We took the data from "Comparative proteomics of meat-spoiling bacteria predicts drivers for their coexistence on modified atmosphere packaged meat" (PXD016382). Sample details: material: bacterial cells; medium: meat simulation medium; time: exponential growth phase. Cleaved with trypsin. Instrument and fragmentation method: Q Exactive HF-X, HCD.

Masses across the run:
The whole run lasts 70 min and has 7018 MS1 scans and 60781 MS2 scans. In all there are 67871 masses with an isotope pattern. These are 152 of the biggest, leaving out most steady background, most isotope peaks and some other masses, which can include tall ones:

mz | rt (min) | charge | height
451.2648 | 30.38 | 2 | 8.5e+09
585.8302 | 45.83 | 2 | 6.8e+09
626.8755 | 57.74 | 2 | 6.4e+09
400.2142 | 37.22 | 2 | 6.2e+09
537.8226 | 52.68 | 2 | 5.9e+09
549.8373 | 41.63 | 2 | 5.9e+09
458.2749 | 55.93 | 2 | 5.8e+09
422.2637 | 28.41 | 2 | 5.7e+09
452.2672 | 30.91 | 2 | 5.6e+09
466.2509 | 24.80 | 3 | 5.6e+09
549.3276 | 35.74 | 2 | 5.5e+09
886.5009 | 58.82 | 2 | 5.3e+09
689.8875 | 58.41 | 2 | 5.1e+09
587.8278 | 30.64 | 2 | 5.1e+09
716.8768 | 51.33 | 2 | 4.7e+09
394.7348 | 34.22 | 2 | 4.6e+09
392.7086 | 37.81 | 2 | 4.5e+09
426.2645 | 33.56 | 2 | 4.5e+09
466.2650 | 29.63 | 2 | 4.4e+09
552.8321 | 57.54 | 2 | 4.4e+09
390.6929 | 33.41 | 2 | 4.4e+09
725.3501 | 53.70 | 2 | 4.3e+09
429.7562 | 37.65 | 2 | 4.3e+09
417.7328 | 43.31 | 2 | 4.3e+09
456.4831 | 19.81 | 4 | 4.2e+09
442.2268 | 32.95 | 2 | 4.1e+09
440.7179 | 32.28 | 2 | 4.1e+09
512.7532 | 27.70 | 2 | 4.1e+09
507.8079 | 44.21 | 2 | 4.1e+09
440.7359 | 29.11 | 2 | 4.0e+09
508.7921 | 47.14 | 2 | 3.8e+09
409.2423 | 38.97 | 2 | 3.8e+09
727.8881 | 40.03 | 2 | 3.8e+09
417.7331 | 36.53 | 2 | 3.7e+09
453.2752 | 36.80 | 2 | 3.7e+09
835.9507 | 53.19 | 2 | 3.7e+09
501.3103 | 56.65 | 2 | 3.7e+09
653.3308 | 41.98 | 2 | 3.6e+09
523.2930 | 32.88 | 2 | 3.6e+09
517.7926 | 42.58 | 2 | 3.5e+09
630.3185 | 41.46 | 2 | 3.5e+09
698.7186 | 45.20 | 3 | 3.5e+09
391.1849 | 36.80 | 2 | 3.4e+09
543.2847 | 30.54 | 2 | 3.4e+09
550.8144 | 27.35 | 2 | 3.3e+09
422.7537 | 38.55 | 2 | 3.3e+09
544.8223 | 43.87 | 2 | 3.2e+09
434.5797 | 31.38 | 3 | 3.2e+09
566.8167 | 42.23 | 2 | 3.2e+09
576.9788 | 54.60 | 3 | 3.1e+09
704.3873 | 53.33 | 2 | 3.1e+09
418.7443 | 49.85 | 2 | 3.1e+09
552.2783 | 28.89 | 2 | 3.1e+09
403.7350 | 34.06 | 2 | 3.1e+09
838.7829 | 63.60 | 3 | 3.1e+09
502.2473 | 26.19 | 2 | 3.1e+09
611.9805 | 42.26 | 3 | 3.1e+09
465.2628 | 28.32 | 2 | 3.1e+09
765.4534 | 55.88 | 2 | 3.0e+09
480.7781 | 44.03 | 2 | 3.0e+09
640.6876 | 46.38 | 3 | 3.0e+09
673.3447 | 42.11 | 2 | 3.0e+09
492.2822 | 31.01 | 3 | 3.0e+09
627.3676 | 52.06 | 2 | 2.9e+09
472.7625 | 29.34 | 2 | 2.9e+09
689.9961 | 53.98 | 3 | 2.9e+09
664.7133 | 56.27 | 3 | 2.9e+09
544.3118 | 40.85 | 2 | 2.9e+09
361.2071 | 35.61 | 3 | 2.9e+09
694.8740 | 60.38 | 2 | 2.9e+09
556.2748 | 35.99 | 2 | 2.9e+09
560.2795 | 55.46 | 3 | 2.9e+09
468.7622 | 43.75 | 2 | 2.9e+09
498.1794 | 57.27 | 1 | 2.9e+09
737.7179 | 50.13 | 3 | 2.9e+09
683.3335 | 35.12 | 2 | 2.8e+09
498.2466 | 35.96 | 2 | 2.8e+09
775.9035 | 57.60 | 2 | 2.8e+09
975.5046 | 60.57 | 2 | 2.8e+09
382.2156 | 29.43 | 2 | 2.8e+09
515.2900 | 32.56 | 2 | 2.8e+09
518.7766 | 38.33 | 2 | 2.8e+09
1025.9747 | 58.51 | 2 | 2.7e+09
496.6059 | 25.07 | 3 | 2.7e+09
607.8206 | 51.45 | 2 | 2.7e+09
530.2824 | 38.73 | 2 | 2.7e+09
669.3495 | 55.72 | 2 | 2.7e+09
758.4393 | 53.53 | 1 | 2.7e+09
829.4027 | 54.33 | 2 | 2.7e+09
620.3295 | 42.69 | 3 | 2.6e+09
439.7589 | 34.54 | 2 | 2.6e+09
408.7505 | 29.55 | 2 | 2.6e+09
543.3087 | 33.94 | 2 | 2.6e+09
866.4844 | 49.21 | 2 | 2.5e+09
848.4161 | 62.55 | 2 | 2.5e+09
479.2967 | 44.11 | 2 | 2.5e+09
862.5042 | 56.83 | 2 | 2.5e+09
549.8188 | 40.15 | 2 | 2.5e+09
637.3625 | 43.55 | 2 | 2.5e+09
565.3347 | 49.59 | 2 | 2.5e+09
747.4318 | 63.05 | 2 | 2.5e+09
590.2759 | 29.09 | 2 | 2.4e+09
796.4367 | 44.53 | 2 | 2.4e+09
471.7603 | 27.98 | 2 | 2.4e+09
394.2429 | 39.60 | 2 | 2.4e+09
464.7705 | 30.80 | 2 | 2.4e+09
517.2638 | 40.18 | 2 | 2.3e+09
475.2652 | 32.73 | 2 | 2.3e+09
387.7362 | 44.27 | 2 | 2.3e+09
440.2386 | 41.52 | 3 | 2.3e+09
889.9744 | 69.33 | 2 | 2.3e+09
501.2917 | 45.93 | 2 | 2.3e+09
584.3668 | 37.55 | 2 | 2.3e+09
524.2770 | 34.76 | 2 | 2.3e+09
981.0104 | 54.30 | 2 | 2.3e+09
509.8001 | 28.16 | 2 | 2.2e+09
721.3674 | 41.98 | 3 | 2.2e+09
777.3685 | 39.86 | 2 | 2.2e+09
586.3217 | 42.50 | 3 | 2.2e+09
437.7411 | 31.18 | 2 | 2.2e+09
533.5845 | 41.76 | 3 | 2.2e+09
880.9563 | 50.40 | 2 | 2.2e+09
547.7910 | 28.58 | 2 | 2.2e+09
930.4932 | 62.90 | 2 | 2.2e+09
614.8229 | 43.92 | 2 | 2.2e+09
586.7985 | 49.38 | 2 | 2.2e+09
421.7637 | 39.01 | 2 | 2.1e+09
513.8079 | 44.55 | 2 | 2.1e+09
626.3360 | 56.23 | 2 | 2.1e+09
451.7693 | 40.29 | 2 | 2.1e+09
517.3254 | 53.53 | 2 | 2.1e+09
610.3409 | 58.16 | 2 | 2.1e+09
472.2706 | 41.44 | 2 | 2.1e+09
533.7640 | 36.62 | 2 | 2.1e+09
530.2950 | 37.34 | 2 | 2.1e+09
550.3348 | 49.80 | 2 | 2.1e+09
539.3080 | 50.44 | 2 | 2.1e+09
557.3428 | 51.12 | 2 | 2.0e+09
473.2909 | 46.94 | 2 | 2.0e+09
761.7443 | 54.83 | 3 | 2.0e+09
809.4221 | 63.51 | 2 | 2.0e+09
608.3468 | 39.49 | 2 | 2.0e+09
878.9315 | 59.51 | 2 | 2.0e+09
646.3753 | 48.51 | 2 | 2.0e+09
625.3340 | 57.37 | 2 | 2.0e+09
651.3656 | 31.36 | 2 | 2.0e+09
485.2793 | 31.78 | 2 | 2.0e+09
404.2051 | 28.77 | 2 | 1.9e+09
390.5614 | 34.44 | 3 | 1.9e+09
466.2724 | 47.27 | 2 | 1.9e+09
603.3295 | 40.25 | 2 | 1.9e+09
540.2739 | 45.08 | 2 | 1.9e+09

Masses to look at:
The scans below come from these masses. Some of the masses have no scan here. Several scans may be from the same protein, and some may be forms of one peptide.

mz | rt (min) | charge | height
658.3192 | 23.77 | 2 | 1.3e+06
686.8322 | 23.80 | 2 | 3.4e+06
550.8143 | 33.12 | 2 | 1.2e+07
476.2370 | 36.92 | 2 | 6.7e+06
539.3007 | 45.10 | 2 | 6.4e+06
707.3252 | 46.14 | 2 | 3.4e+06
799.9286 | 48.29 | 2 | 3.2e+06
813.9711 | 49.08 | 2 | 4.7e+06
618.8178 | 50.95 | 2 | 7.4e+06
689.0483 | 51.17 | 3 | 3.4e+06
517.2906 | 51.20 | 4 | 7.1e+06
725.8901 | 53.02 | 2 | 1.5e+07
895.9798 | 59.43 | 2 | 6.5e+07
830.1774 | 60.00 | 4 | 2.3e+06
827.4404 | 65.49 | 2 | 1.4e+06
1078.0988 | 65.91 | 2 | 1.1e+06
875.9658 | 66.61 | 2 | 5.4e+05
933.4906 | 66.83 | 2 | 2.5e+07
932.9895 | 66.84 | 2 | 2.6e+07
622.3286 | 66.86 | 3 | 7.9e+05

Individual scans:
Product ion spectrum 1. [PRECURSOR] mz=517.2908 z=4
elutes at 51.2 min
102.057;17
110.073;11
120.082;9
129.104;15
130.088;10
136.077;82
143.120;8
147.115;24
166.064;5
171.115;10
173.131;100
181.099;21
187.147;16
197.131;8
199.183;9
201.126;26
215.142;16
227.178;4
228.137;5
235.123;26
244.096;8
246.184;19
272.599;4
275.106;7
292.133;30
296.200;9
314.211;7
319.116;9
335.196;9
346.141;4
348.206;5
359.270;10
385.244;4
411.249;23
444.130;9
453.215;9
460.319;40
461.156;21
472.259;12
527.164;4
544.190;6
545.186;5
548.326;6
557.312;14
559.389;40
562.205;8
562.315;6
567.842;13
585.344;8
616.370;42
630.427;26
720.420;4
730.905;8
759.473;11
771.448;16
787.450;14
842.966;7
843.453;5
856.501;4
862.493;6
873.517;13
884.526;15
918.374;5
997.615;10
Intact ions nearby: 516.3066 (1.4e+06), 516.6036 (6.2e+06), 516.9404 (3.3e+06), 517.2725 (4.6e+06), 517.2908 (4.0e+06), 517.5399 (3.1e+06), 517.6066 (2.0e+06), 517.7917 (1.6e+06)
Fragment matches: Imm-H = 110.073, y1-H2O = 129.104, y1-NH3 = 130.088, Imm-Y = 136.077, y1 = 147.115, a2 = 173.131, int IL-CO = 199.183, b2 = 201.126, int IL = 227.178, int LN = 228.137, int PH = 235.123, int YQ = 292.133, int ILS-H2O = 296.200, int ILS = 314.211, y3 = 335.196, int PHI = 348.206, y11³⁺ = 411.249, y4 = 472.259, int PHILS = 548.326, y10²⁺ = 567.842, y5 = 585.344, y11²⁺ = 616.370, y13²⁺ = 730.905, y7 = 771.448, y14²⁺ = 787.450, y15-NH3²⁺ = 842.966, y8 = 884.526, y9 = 997.615
Top candidate: SLYQLNDPHILSVIHSTK via the M+1 peak, probability 0.99
Protein: Winged helix-turn-helix transcriptional regulator (KII88_00370, A0AB35FW14)

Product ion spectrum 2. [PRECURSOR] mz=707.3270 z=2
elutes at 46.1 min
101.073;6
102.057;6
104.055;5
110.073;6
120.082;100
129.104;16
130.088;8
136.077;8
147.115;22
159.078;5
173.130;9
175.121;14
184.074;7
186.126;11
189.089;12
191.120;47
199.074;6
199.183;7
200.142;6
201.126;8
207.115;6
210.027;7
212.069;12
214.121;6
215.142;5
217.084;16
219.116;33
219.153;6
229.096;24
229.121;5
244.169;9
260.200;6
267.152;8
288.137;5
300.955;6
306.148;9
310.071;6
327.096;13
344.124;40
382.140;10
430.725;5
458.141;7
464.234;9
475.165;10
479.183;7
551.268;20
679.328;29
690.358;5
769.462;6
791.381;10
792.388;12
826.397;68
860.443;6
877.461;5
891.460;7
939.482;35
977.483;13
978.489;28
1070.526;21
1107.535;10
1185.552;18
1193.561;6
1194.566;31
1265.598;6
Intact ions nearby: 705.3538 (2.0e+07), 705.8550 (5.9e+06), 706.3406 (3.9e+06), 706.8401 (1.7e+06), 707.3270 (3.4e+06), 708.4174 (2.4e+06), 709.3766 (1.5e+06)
Fragment matches: Imm-Q = 101.073, Imm-M = 104.055, Imm-F = 120.082, y1 = 175.121, b2-NH3 = 212.069, b2 = 229.096, b3-NH3 = 327.096, b3 = 344.124, b4-NH3 = 458.141, y4 = 464.234, b4 = 475.165, y5 = 551.268, y6 = 679.328, y7 = 826.397, y8 = 939.482, y9 = 1070.526, y10 = 1185.552
Top candidate: NNDMLFQSGMTR, probability 0.99
Protein: Winged helix-turn-helix transcriptional regulator (KII88_00370, A0AB35FW14)

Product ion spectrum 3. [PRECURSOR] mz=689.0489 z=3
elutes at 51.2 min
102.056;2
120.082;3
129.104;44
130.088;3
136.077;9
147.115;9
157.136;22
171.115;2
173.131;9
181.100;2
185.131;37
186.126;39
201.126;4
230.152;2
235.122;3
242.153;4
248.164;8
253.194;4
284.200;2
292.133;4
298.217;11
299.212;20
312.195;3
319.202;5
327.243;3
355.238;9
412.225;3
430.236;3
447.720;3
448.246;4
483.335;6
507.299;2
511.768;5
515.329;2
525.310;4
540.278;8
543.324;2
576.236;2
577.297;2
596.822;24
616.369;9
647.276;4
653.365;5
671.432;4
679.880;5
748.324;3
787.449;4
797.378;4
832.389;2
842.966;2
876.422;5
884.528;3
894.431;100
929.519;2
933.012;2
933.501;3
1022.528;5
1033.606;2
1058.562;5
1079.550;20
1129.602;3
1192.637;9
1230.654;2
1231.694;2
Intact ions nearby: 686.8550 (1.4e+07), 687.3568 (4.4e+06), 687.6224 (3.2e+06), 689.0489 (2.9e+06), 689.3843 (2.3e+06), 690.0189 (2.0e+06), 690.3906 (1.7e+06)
Fragment matches: y1-H2O = 129.104, y1-NH3 = 130.088, Imm-Y = 136.077, y1 = 147.115, a2 = 173.131, b2 = 201.126, y2-H2O = 230.152, y2 = 248.164, y11²⁺ = 616.369, y14²⁺ = 787.449, y15-NH3²⁺ = 842.966, y8 = 884.528, y16²⁺ = 933.012
Top candidate: SLYQLNDPHILSVIHSTK, probability 0.90
Protein: Winged helix-turn-helix transcriptional regulator (KII88_00370, A0AB35FW14)

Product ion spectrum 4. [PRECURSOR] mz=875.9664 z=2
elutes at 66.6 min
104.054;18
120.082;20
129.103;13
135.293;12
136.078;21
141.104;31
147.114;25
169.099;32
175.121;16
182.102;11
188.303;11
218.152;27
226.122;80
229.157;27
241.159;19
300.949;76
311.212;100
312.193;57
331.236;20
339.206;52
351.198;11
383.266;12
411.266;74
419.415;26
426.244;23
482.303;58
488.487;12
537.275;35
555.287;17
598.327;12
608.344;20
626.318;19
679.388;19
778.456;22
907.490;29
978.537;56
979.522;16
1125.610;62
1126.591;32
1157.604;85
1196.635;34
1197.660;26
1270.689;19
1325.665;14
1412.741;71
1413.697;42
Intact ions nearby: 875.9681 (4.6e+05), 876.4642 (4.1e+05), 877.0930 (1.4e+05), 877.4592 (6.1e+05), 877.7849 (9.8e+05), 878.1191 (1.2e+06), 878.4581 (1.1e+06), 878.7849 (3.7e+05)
Fragment matches: Imm-F = 120.082, y1-H2O = 129.103, Imm-Y = 136.078, a2 = 141.104, y1 = 147.114, b2 = 169.099, y2 = 218.152, b3 = 226.122, a4 = 311.212, y3 = 331.236, b4 = 339.206, b5 = 426.244, b6-H2O = 537.275, b6 = 555.287, a7 = 598.327, y5 = 608.344, b7 = 626.318, y6 = 679.388, y7 = 778.456, y8 = 907.490, y9 = 978.537, y10 = 1125.610, y11 = 1196.635, y12 = 1325.665, y13 = 1412.741
Top candidate: PAGISEAFAEVANYLAK, probability 0.99
Protein: Alanine--tRNA ligase (alaS, A0AB35G0M1)

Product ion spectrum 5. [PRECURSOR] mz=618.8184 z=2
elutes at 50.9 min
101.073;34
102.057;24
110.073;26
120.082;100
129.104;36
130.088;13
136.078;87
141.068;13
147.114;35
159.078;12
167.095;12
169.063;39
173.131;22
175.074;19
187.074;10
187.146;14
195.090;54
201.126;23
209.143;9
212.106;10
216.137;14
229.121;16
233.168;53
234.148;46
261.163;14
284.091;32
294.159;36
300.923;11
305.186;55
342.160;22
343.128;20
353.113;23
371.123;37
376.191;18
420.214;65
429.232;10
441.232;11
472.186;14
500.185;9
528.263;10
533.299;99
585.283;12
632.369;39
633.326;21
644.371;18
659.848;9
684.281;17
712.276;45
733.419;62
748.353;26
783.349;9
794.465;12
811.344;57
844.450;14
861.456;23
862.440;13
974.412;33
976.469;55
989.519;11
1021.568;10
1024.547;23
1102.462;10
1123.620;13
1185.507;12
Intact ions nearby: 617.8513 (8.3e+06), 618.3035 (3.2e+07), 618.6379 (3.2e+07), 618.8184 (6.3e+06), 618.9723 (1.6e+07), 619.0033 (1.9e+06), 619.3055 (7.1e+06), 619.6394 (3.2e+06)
Fragment matches: Imm-E = 102.057, Imm-F = 120.082, a2 = 233.168, b2 = 261.163, b3 = 376.191, y5 = 633.326, y6 = 748.353, y8 = 976.469
Top candidate: FLDIDSEIER, probability 0.90
Protein: Shikimate kinase (aroK, A0AB35G1I5)
Likely co-fragmented peptide: EGDSFGHVYQTVIDASK/3 at m/z 618.30, with y1 = 147.114, b2 = 187.074, y2 = 234.148, y3 = 305.186, y4 = 420.214, y5 = 533.299, y6 = 632.369, y7 = 733.419, y9 = 1024.547

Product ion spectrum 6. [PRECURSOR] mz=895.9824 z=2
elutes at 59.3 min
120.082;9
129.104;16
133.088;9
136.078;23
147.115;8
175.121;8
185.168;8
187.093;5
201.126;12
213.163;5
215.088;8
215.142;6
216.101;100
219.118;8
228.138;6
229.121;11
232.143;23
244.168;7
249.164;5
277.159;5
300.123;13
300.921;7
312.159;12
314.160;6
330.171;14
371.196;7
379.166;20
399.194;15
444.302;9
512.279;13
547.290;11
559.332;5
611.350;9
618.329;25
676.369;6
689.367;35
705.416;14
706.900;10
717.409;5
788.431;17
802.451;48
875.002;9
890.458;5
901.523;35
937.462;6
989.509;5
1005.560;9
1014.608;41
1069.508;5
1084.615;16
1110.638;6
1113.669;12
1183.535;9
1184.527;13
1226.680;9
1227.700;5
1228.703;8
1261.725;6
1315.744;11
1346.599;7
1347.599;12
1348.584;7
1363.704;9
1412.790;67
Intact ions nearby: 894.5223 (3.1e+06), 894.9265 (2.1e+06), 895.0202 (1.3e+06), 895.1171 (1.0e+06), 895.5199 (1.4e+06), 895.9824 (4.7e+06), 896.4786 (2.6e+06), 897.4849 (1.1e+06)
Fragment matches: Imm-Y = 136.078, y1 = 175.121, int VL-CO = 185.168, int TV = 201.126, int VL = 213.163, b2 = 216.101, y2 = 232.143, int PSD = 300.123, b3 = 379.166, int PSDV = 399.194, int PSDVL = 512.279, y5 = 547.290, int PSDVLV = 611.350, y6 = 618.329, y7 = 689.367, y14²⁺ = 706.900, y15²⁺ = 788.431, y8 = 802.451, y9 = 901.523, b9 = 989.509, y10 = 1014.608, y11 = 1113.669, y12 = 1228.703, y13 = 1315.744, y14 = 1412.790
Top candidate: TNYPSDVLVLAATVDGR, probability 0.99
Protein: Alanine--tRNA ligase (alaS, A0AB35G0M1)

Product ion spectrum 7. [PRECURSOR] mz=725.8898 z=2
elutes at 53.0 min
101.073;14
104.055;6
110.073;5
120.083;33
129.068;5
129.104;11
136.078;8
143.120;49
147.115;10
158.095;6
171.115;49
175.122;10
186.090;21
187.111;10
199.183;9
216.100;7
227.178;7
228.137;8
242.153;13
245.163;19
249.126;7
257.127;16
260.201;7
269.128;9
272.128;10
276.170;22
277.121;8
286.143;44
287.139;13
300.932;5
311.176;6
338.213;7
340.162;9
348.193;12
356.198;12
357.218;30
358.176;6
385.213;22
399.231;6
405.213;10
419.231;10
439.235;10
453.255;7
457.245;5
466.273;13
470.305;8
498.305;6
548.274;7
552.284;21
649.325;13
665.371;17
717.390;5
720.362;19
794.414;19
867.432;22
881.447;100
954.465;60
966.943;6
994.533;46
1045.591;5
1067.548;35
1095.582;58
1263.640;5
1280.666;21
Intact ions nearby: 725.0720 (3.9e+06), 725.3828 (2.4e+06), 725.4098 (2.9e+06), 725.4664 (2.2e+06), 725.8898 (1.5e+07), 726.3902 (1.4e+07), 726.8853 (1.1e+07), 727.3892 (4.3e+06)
Fragment matches: Imm-Q = 101.073, Imm-F = 120.083, int AG = 129.068, a2 = 143.120, y1-NH3 = 158.095, b2 = 171.115, y1 = 175.122, int GQ = 186.090, b3 = 228.137, int FE-CO = 249.126, int AGQ = 257.127, int GQT-H2O = 269.128, y2 = 276.170, int FE = 277.121, int GQT = 287.139, b4 = 356.198, int AGQT = 358.176, y3 = 405.213, b5-H2O = 439.235, b5 = 457.245, y4 = 552.284, y5 = 665.371, y6 = 794.414, y7 = 881.447, y8 = 994.533, y9 = 1095.582, y11-NH3 = 1263.640, y11 = 1280.666
Top candidate: VAGQTISEIFETR, probability 0.99
Protein: Shikimate kinase (aroK, A0AB35G1I5)

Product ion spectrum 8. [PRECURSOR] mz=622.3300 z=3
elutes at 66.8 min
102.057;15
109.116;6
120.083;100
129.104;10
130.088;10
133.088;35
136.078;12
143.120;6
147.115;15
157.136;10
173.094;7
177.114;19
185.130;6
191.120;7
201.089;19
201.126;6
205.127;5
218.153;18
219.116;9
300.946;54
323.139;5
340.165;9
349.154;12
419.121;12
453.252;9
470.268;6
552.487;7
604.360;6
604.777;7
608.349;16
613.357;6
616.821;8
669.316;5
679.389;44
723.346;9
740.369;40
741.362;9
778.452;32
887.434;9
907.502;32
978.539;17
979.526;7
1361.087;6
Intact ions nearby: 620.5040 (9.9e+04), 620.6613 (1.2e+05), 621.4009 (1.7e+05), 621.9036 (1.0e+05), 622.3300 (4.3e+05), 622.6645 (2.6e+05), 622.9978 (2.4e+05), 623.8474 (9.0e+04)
Relative to scan 4, this peptide measures about 114.05 Da heavier. Shared peaks include scan 4's y1, y2, y5, y6, y7, y8 and y9. Moved by the same mass: scan 4's b3 to 340.165 (b4 here), b4 to 453.252 (b5 here), b7 to 740.369 (b8 here).
Fragment matches: Imm-E = 102.057, Imm-F = 120.083, y1-H2O = 129.104, y1-NH3 = 130.088, Imm-Y = 136.078, y1 = 147.115, int LA-CO = 157.136, int EA-CO = 173.094, int LA = 185.130, int AF-CO = 191.120, int EA = 201.089, y2-NH3 = 201.126, y2 = 218.153, int AF = 219.116, b4-NH3 = 323.139, b4 = 340.165, int ANY = 349.154, b5 = 453.252, y5 = 608.349, y6 = 679.389, b8-NH3 = 723.346, b8 = 740.369, y7 = 778.452, b9 = 887.434, y8 = 907.502, y9 = 978.539
Top candidate: NPAGISEAFAEVANYLAK, probability 0.99
Protein: Alanine--tRNA ligase (alaS, A0AB35G0M1)

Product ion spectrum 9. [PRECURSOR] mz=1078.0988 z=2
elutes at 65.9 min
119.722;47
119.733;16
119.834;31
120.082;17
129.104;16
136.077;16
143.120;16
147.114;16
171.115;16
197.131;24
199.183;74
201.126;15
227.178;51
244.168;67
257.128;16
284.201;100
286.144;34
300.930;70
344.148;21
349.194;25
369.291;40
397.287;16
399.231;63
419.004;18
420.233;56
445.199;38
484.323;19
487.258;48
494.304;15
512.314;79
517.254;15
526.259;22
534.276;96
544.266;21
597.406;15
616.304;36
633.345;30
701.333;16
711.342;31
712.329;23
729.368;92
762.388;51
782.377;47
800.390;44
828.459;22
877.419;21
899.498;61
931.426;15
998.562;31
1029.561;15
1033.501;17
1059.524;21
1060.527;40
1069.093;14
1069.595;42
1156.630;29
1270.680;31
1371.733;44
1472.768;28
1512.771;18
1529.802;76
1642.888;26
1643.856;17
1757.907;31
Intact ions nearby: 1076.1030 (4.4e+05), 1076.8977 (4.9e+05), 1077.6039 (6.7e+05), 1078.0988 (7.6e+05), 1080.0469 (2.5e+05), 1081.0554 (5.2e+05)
Fragment matches: nothing assigned
Top candidate: unknown

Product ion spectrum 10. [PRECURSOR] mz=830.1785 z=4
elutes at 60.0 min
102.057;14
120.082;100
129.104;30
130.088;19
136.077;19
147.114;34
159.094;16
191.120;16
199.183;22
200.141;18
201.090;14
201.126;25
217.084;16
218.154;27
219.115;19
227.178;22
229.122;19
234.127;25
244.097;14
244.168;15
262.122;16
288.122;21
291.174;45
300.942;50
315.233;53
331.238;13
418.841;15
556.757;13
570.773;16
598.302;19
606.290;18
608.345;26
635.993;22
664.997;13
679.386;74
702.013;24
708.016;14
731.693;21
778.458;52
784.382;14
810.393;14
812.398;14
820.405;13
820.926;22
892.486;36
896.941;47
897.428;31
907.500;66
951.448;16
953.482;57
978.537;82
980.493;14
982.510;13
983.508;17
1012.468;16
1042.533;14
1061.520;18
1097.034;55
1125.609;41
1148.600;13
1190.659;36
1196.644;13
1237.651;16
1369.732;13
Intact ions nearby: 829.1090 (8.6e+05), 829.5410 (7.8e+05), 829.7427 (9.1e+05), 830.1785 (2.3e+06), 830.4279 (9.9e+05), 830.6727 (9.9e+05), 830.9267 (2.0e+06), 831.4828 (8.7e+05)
Relative to scan 8, the neutral mass is about 1452.72 Da heavier. The peaks in common include scan 8's y1, y2, y5, y6, y7, y8 and y9.
Fragment matches: Imm-E = 102.057, Imm-F = 120.082, a2 = 129.104, y1-NH3 = 130.088, Imm-Y = 136.077, y1 = 147.114, int AF-CO = 191.120, y2-H2O = 200.141, int EA = 201.090, y2-NH3 = 201.126, int SE = 217.084, y2 = 218.154, int AF = 219.115, int EV = 229.122, int SEA = 288.122, y3 = 331.238, b13²⁺ = 570.773, b14²⁺ = 606.290, y5 = 608.345, b22³⁺ = 635.993, b23³⁺ = 664.997, y6 = 679.386, b24³⁺ = 708.016, b25³⁺ = 731.693, y7 = 778.458, b18²⁺ = 784.382, b10 = 810.393, b21²⁺ = 896.941, y8 = 907.500, b22²⁺ = 953.482, y9 = 978.537, b12 = 1012.468, b24²⁺ = 1061.520, b25²⁺ = 1097.034, y10 = 1125.609, y11 = 1196.644
Top candidate: VGGGGGGRPDMAQAGGKNPAGISEAFAEVANYLAK, probability 0.99
Protein: Alanine--tRNA ligase (alaS, A0AB35G0M1)

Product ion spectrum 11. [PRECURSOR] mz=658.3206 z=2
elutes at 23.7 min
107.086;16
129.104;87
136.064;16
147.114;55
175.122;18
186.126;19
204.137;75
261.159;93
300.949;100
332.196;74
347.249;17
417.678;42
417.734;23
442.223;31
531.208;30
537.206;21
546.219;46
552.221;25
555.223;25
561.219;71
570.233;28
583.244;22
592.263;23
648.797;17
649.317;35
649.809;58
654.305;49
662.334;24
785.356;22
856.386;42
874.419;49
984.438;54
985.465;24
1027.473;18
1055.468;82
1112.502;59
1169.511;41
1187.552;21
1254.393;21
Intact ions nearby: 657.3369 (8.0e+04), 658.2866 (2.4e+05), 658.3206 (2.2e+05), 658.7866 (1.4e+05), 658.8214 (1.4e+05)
Fragment matches: y1-H2O = 129.104, y1 = 147.114, y2-H2O = 186.126, y2 = 204.137, y3 = 261.159, y4 = 332.196, b6 = 442.223, p-H2O²⁺ = 649.317, p-NH3²⁺ = 649.809, b8 = 654.305, y7 = 662.334, b9 = 785.356, b10 = 856.386, y9 = 874.419, b11 = 984.438, b12 = 1055.468, b13 = 1112.502, b14 = 1169.511
Top candidate: GGGGGRPDMAQAGGK, probability 0.99
Protein: Alanine--tRNA ligase (alaS, A0AB35G0M1)

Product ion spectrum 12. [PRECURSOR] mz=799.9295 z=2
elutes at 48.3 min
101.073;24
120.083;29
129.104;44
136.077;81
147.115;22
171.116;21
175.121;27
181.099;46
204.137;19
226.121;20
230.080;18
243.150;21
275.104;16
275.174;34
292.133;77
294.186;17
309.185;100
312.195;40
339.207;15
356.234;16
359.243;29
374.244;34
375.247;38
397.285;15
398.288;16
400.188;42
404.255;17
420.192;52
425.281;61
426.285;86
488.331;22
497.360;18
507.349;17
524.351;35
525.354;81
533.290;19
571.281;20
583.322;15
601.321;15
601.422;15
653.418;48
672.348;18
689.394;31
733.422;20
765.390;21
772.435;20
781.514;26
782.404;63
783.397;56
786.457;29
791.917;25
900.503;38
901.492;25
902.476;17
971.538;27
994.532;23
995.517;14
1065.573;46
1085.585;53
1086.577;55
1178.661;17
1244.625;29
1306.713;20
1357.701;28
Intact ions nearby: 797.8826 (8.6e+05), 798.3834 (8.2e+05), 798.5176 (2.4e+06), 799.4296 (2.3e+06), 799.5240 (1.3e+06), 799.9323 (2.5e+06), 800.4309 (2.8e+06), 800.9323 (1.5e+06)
Fragment matches: Imm-Q = 101.073, Imm-F = 120.083, y1-H2O = 129.104, Imm-Y = 136.077, y1 = 147.115, y2 = 204.137, b2-NH3 = 275.104, b2 = 292.133, y4 = 404.255, b3 = 420.192, y7 = 733.422, y9 = 994.532, y10 = 1065.573, y11 = 1178.661, y12 = 1306.713
Top candidate: YQQIANFTVETVGK via the M+1 peak, probability 0.99
Protein: Shikimate kinase (aroK, A0AB35G1I5)

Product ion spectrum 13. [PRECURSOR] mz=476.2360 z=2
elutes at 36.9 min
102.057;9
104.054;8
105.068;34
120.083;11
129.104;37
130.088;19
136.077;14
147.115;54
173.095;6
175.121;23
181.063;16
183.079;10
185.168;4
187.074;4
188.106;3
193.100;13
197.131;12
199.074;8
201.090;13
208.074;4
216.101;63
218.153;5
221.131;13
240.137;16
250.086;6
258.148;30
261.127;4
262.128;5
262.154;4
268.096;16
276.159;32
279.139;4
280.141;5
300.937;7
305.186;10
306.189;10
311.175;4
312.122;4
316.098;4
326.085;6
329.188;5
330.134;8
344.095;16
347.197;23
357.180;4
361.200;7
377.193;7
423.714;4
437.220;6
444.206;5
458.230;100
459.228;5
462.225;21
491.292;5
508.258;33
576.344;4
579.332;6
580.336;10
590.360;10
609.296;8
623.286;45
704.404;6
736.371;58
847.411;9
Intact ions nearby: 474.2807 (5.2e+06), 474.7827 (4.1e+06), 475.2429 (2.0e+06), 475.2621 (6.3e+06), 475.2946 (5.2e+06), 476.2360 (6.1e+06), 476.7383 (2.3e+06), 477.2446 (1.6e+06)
Fragment matches: Imm-F = 120.083, y1 = 175.121, a2 = 188.106, b2-NH3 = 199.074, b2 = 216.101, b3-H2O = 311.175, b3 = 329.188, int QID = 357.180, y7-H2O²⁺ = 423.714, y3 = 437.220, y4 = 508.258, y5 = 623.286, y6 = 736.371, y7-NH3 = 847.411
Top candidate: SQIDAFDR, probability 0.99
Protein: Shikimate kinase (aroK, A0AB35G1I5)

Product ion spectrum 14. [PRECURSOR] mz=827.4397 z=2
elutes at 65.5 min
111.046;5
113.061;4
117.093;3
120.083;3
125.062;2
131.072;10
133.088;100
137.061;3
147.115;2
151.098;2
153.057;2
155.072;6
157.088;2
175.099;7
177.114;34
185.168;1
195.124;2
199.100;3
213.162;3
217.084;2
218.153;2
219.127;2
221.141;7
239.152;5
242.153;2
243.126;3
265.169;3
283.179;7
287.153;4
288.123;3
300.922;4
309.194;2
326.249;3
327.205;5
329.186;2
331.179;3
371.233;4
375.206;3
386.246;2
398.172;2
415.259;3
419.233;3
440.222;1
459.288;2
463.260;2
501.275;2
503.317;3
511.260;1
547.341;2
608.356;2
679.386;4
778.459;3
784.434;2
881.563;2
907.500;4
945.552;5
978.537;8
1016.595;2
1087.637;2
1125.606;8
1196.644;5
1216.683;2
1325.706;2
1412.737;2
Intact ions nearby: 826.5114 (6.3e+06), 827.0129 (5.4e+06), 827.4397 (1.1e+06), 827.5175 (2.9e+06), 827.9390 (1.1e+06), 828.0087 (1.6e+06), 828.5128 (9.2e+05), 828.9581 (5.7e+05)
Compared with scan 4, this peptide measures about 97.05 Da lighter. Shared peaks include scan 4's y1, y2, y6, y7, y8, y9, y10 and y11. Shifted by that mass: scan 4's b4 to 242.153 (b3 here), b5 to 329.186 (b4 here).
Fragment matches: Imm-F = 120.083, y1 = 147.115, y2 = 218.153, b3 = 242.153, b4 = 329.186, b5-H2O = 440.222, b6-H2O = 511.260, y6 = 679.386, y7 = 778.459, y8 = 907.500, y9 = 978.537, y10 = 1125.606, y11 = 1196.644
Top candidate: AGISEAFAEVANYLAK, probability 0.90
Protein: Alanine--tRNA ligase (alaS, A0AB35G0M1)

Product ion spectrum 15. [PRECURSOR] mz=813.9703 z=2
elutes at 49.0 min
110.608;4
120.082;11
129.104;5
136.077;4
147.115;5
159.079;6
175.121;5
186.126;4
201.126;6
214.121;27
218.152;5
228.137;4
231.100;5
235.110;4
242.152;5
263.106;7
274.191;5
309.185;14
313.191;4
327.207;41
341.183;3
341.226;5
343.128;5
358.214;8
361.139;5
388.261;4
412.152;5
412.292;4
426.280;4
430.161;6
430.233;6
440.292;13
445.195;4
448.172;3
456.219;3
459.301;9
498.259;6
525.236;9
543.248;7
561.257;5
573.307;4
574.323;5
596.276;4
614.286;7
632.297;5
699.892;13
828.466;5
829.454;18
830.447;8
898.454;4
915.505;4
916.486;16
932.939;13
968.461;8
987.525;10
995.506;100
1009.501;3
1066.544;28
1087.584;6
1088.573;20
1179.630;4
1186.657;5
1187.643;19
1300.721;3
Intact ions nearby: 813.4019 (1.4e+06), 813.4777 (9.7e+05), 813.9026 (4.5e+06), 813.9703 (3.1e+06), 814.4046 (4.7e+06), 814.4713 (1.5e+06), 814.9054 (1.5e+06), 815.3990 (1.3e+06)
Fragment matches: y1-H2O = 129.104, y1 = 147.115, a2 = 186.126, b2 = 214.121, int AGI = 242.152, int AAGI = 313.191, b3 = 327.207, int NLI = 341.226, y4 = 388.261, b4 = 440.292, y5 = 459.301, y6 = 574.323, y9 = 829.454, y10 = 916.486, y11 = 987.525, y12 = 1088.573, y13 = 1187.643, y14 = 1300.721
Top candidate: VNLIVTASPSAN(deam)AAGIK, probability 0.98
Protein: Alanine--tRNA ligase (alaS, A0AB35G0M1)

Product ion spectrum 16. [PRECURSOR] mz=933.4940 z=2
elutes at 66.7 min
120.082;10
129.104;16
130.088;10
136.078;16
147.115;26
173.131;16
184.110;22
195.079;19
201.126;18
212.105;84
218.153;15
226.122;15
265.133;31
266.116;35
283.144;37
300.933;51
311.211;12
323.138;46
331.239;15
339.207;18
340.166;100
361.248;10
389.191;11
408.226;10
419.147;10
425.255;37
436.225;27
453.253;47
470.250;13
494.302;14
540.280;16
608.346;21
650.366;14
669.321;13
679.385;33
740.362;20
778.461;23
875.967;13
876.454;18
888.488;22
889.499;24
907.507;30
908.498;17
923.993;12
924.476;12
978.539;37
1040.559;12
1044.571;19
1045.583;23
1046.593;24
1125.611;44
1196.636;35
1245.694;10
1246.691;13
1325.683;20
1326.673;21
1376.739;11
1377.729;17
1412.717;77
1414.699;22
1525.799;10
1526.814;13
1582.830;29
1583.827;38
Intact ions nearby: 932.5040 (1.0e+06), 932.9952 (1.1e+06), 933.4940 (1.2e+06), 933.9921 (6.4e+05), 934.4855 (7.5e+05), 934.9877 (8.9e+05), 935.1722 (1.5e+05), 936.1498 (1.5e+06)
Fragment matches: Imm-F = 120.082, y1-H2O = 129.104, y1-NH3 = 130.088, Imm-Y = 136.078, y1 = 147.115, a2 = 184.110, b2-NH3 = 195.079, y2-NH3 = 201.126, b2 = 212.105, y2 = 218.153, int PAG = 226.122, b3-H2O = 265.133, b3-NH3 = 266.116, b3 = 283.144, b4-NH3 = 323.138, y3 = 331.239, int PAGI = 339.207, b4 = 340.166, a5 = 425.255, b5-NH3 = 436.225, b5 = 453.253, y4 = 494.302, b6 = 540.280, y5 = 608.346, b7 = 669.321, y6 = 679.385, b8 = 740.362, y7 = 778.461, y17²⁺ = 875.967, y8-H2O = 889.499, y8 = 907.507, p-H2O²⁺ = 923.993, p-NH3²⁺ = 924.476, y9 = 978.539, y10 = 1125.611, y11 = 1196.636, y12 = 1325.683, y13 = 1412.717, y14 = 1525.799, y14 iso1 = 1526.814, y15 = 1582.830, y15 iso1 = 1583.827
Top candidate: NPAGISEAFAEVANYLAK via the M+1 peak, probability 0.99
Protein: Alanine--tRNA ligase (alaS, A0AB35G0M1)

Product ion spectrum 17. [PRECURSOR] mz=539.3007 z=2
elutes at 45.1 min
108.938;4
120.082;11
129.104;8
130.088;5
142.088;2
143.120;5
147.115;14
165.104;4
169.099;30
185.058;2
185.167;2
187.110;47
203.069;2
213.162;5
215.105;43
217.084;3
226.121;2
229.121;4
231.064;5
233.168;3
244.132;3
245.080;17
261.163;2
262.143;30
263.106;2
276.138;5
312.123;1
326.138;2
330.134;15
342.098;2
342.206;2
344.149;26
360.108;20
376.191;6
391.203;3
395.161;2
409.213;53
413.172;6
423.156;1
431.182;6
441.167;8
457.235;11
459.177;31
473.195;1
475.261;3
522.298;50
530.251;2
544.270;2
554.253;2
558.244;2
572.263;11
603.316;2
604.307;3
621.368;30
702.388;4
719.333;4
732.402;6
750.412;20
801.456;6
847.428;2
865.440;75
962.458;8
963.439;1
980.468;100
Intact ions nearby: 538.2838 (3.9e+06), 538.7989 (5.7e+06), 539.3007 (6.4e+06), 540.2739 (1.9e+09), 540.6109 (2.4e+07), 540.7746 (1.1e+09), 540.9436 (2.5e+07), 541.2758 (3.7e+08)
Fragment matches: nothing assigned
Top candidate: unidentified

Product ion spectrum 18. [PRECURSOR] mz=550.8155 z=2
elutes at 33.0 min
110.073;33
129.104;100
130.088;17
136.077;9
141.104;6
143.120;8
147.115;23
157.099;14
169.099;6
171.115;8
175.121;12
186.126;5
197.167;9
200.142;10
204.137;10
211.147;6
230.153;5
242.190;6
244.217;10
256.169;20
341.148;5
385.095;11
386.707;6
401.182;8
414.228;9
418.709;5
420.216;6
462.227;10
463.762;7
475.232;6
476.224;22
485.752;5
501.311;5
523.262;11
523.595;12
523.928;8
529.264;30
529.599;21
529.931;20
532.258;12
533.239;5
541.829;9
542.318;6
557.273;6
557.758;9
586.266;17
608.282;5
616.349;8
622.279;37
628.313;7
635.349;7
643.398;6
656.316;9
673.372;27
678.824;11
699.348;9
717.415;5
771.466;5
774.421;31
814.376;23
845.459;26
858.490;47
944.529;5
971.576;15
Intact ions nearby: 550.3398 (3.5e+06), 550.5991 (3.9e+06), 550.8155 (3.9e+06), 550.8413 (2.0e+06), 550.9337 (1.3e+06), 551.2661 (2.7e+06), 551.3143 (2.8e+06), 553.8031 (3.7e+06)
Fragment matches: a2 = 129.104, b2 = 157.099, y1 = 175.121, b3 = 256.169, y9-H2O²⁺ = 414.228, y10-H2O²⁺ = 463.762, y6 = 616.349, y7 = 673.372, y8 = 774.421, y9 = 845.459, y10 = 944.529
Top candidate: GVVATGGGVVER, probability 0.99
Protein: Shikimate kinase (aroK, A0AB35G1I5)

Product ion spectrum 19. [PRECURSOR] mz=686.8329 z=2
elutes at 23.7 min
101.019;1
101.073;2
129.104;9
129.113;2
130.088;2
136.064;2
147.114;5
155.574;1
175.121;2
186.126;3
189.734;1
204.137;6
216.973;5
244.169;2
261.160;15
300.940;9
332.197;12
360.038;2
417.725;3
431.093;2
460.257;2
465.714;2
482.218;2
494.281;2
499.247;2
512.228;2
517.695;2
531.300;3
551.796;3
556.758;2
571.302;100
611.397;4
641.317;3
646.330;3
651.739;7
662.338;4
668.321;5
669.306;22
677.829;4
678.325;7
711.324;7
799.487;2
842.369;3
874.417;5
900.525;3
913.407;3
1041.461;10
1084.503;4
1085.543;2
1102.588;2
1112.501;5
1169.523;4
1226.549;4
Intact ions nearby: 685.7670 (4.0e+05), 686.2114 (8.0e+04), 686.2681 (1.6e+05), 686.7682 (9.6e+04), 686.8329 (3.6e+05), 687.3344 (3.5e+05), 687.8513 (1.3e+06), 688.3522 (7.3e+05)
Relative to scan 11, this peptide measures about 57.02 Da heavier. The two peak together, so the shorter may have broken off the longer in the ion source. Shared peaks include that scan's y1, y2, y3, y4, y7 and y9. Shifted by that mass: scan 11's b6 to 499.247 (b7 here), b8 to 711.324 (b9 here), b9 to 842.369 (b10 here), b10 to 913.407 (b11 here), b11 to 1041.461 (b12 here).
Fragment matches: Imm-Q = 101.073, y1-H2O = 129.104, y1-NH3 = 130.088, y1 = 147.114, y2-H2O = 186.126, y2 = 204.137, y3 = 261.160, y4 = 332.197, y5 = 460.257, b7-NH3 = 482.218, b7 = 499.247, b12-H2O²⁺ = 512.228, y6 = 531.300, b13²⁺ = 556.758, y7 = 662.338, p-H2O²⁺ = 677.829, p-NH3²⁺ = 678.325, b9 = 711.324, b10 = 842.369, y9 = 874.417, b11 = 913.407, b12 = 1041.461, a13 = 1084.503, b13 = 1112.501, b14 = 1169.523, b15 = 1226.549
Top candidate: GGGGGGRPDMAQAGGK, probability 0.99
Protein: Alanine--tRNA ligase (alaS, A0AB35G0M1)

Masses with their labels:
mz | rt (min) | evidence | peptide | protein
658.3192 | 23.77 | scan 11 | GGGGGRPDMAQAGGK | alaS
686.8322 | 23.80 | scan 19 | GGGGGGRPDMAQAGGK | alaS
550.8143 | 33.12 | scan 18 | GVVATGGGVVER | aroK
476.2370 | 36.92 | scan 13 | SQIDAFDR | aroK
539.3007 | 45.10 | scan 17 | unknown | -
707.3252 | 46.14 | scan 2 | NNDMLFQSGMTR | Winged helix-turn-helix transcriptional regulator (A0AB35FW14)
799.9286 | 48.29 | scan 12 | YQQIANFTVETVGK via the M+1 peak | aroK
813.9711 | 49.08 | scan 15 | VNLIVTASPSAN(deam)AAGIK | alaS
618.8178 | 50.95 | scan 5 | FLDIDSEIER | aroK
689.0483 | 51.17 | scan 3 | SLYQLNDPHILSVIHSTK | Winged helix-turn-helix transcriptional regulator (A0AB35FW14)
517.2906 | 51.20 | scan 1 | SLYQLNDPHILSVIHSTK via the M+1 peak | Winged helix-turn-helix transcriptional regulator (A0AB35FW14)
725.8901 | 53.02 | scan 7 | VAGQTISEIFETR | aroK
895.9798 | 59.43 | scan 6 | TNYPSDVLVLAATVDGR | alaS
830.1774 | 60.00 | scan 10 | VGGGGGGRPDMAQAGGKNPAGISEAFAEVANYLAK | alaS
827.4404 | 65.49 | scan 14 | AGISEAFAEVANYLAK | alaS
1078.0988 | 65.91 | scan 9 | unknown | -
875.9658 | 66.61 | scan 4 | PAGISEAFAEVANYLAK | alaS
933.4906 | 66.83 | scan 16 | NPAGISEAFAEVANYLAK via the M+1 peak | alaS
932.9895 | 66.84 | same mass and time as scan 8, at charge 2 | NPAGISEAFAEVANYLAK | alaS
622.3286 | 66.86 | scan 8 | NPAGISEAFAEVANYLAK | alaS

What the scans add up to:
- Scans 1, 2 and 3: 2 peptides of Winged helix-turn-helix transcriptional regulator (KII88_00370, A0AB35FW14). These scans cover residues 4-15 and 75-92 of its 107 residues.
- Scans 4, 6, 8, 10, 11, 14, 15, 16 and 19: 8 peptides of Alanine--tRNA ligase (alaS, A0AB35G0M1). These scans cover residues 813-846 and 858-892 of its 893 residues.
- Scans 5, 7, 12, 13 and 18: 5 peptides of Shikimate kinase (aroK, A0AB35G1I5). These scans cover residues 33-55, 76-87, 143-156 and 183-190 of its 266 residues.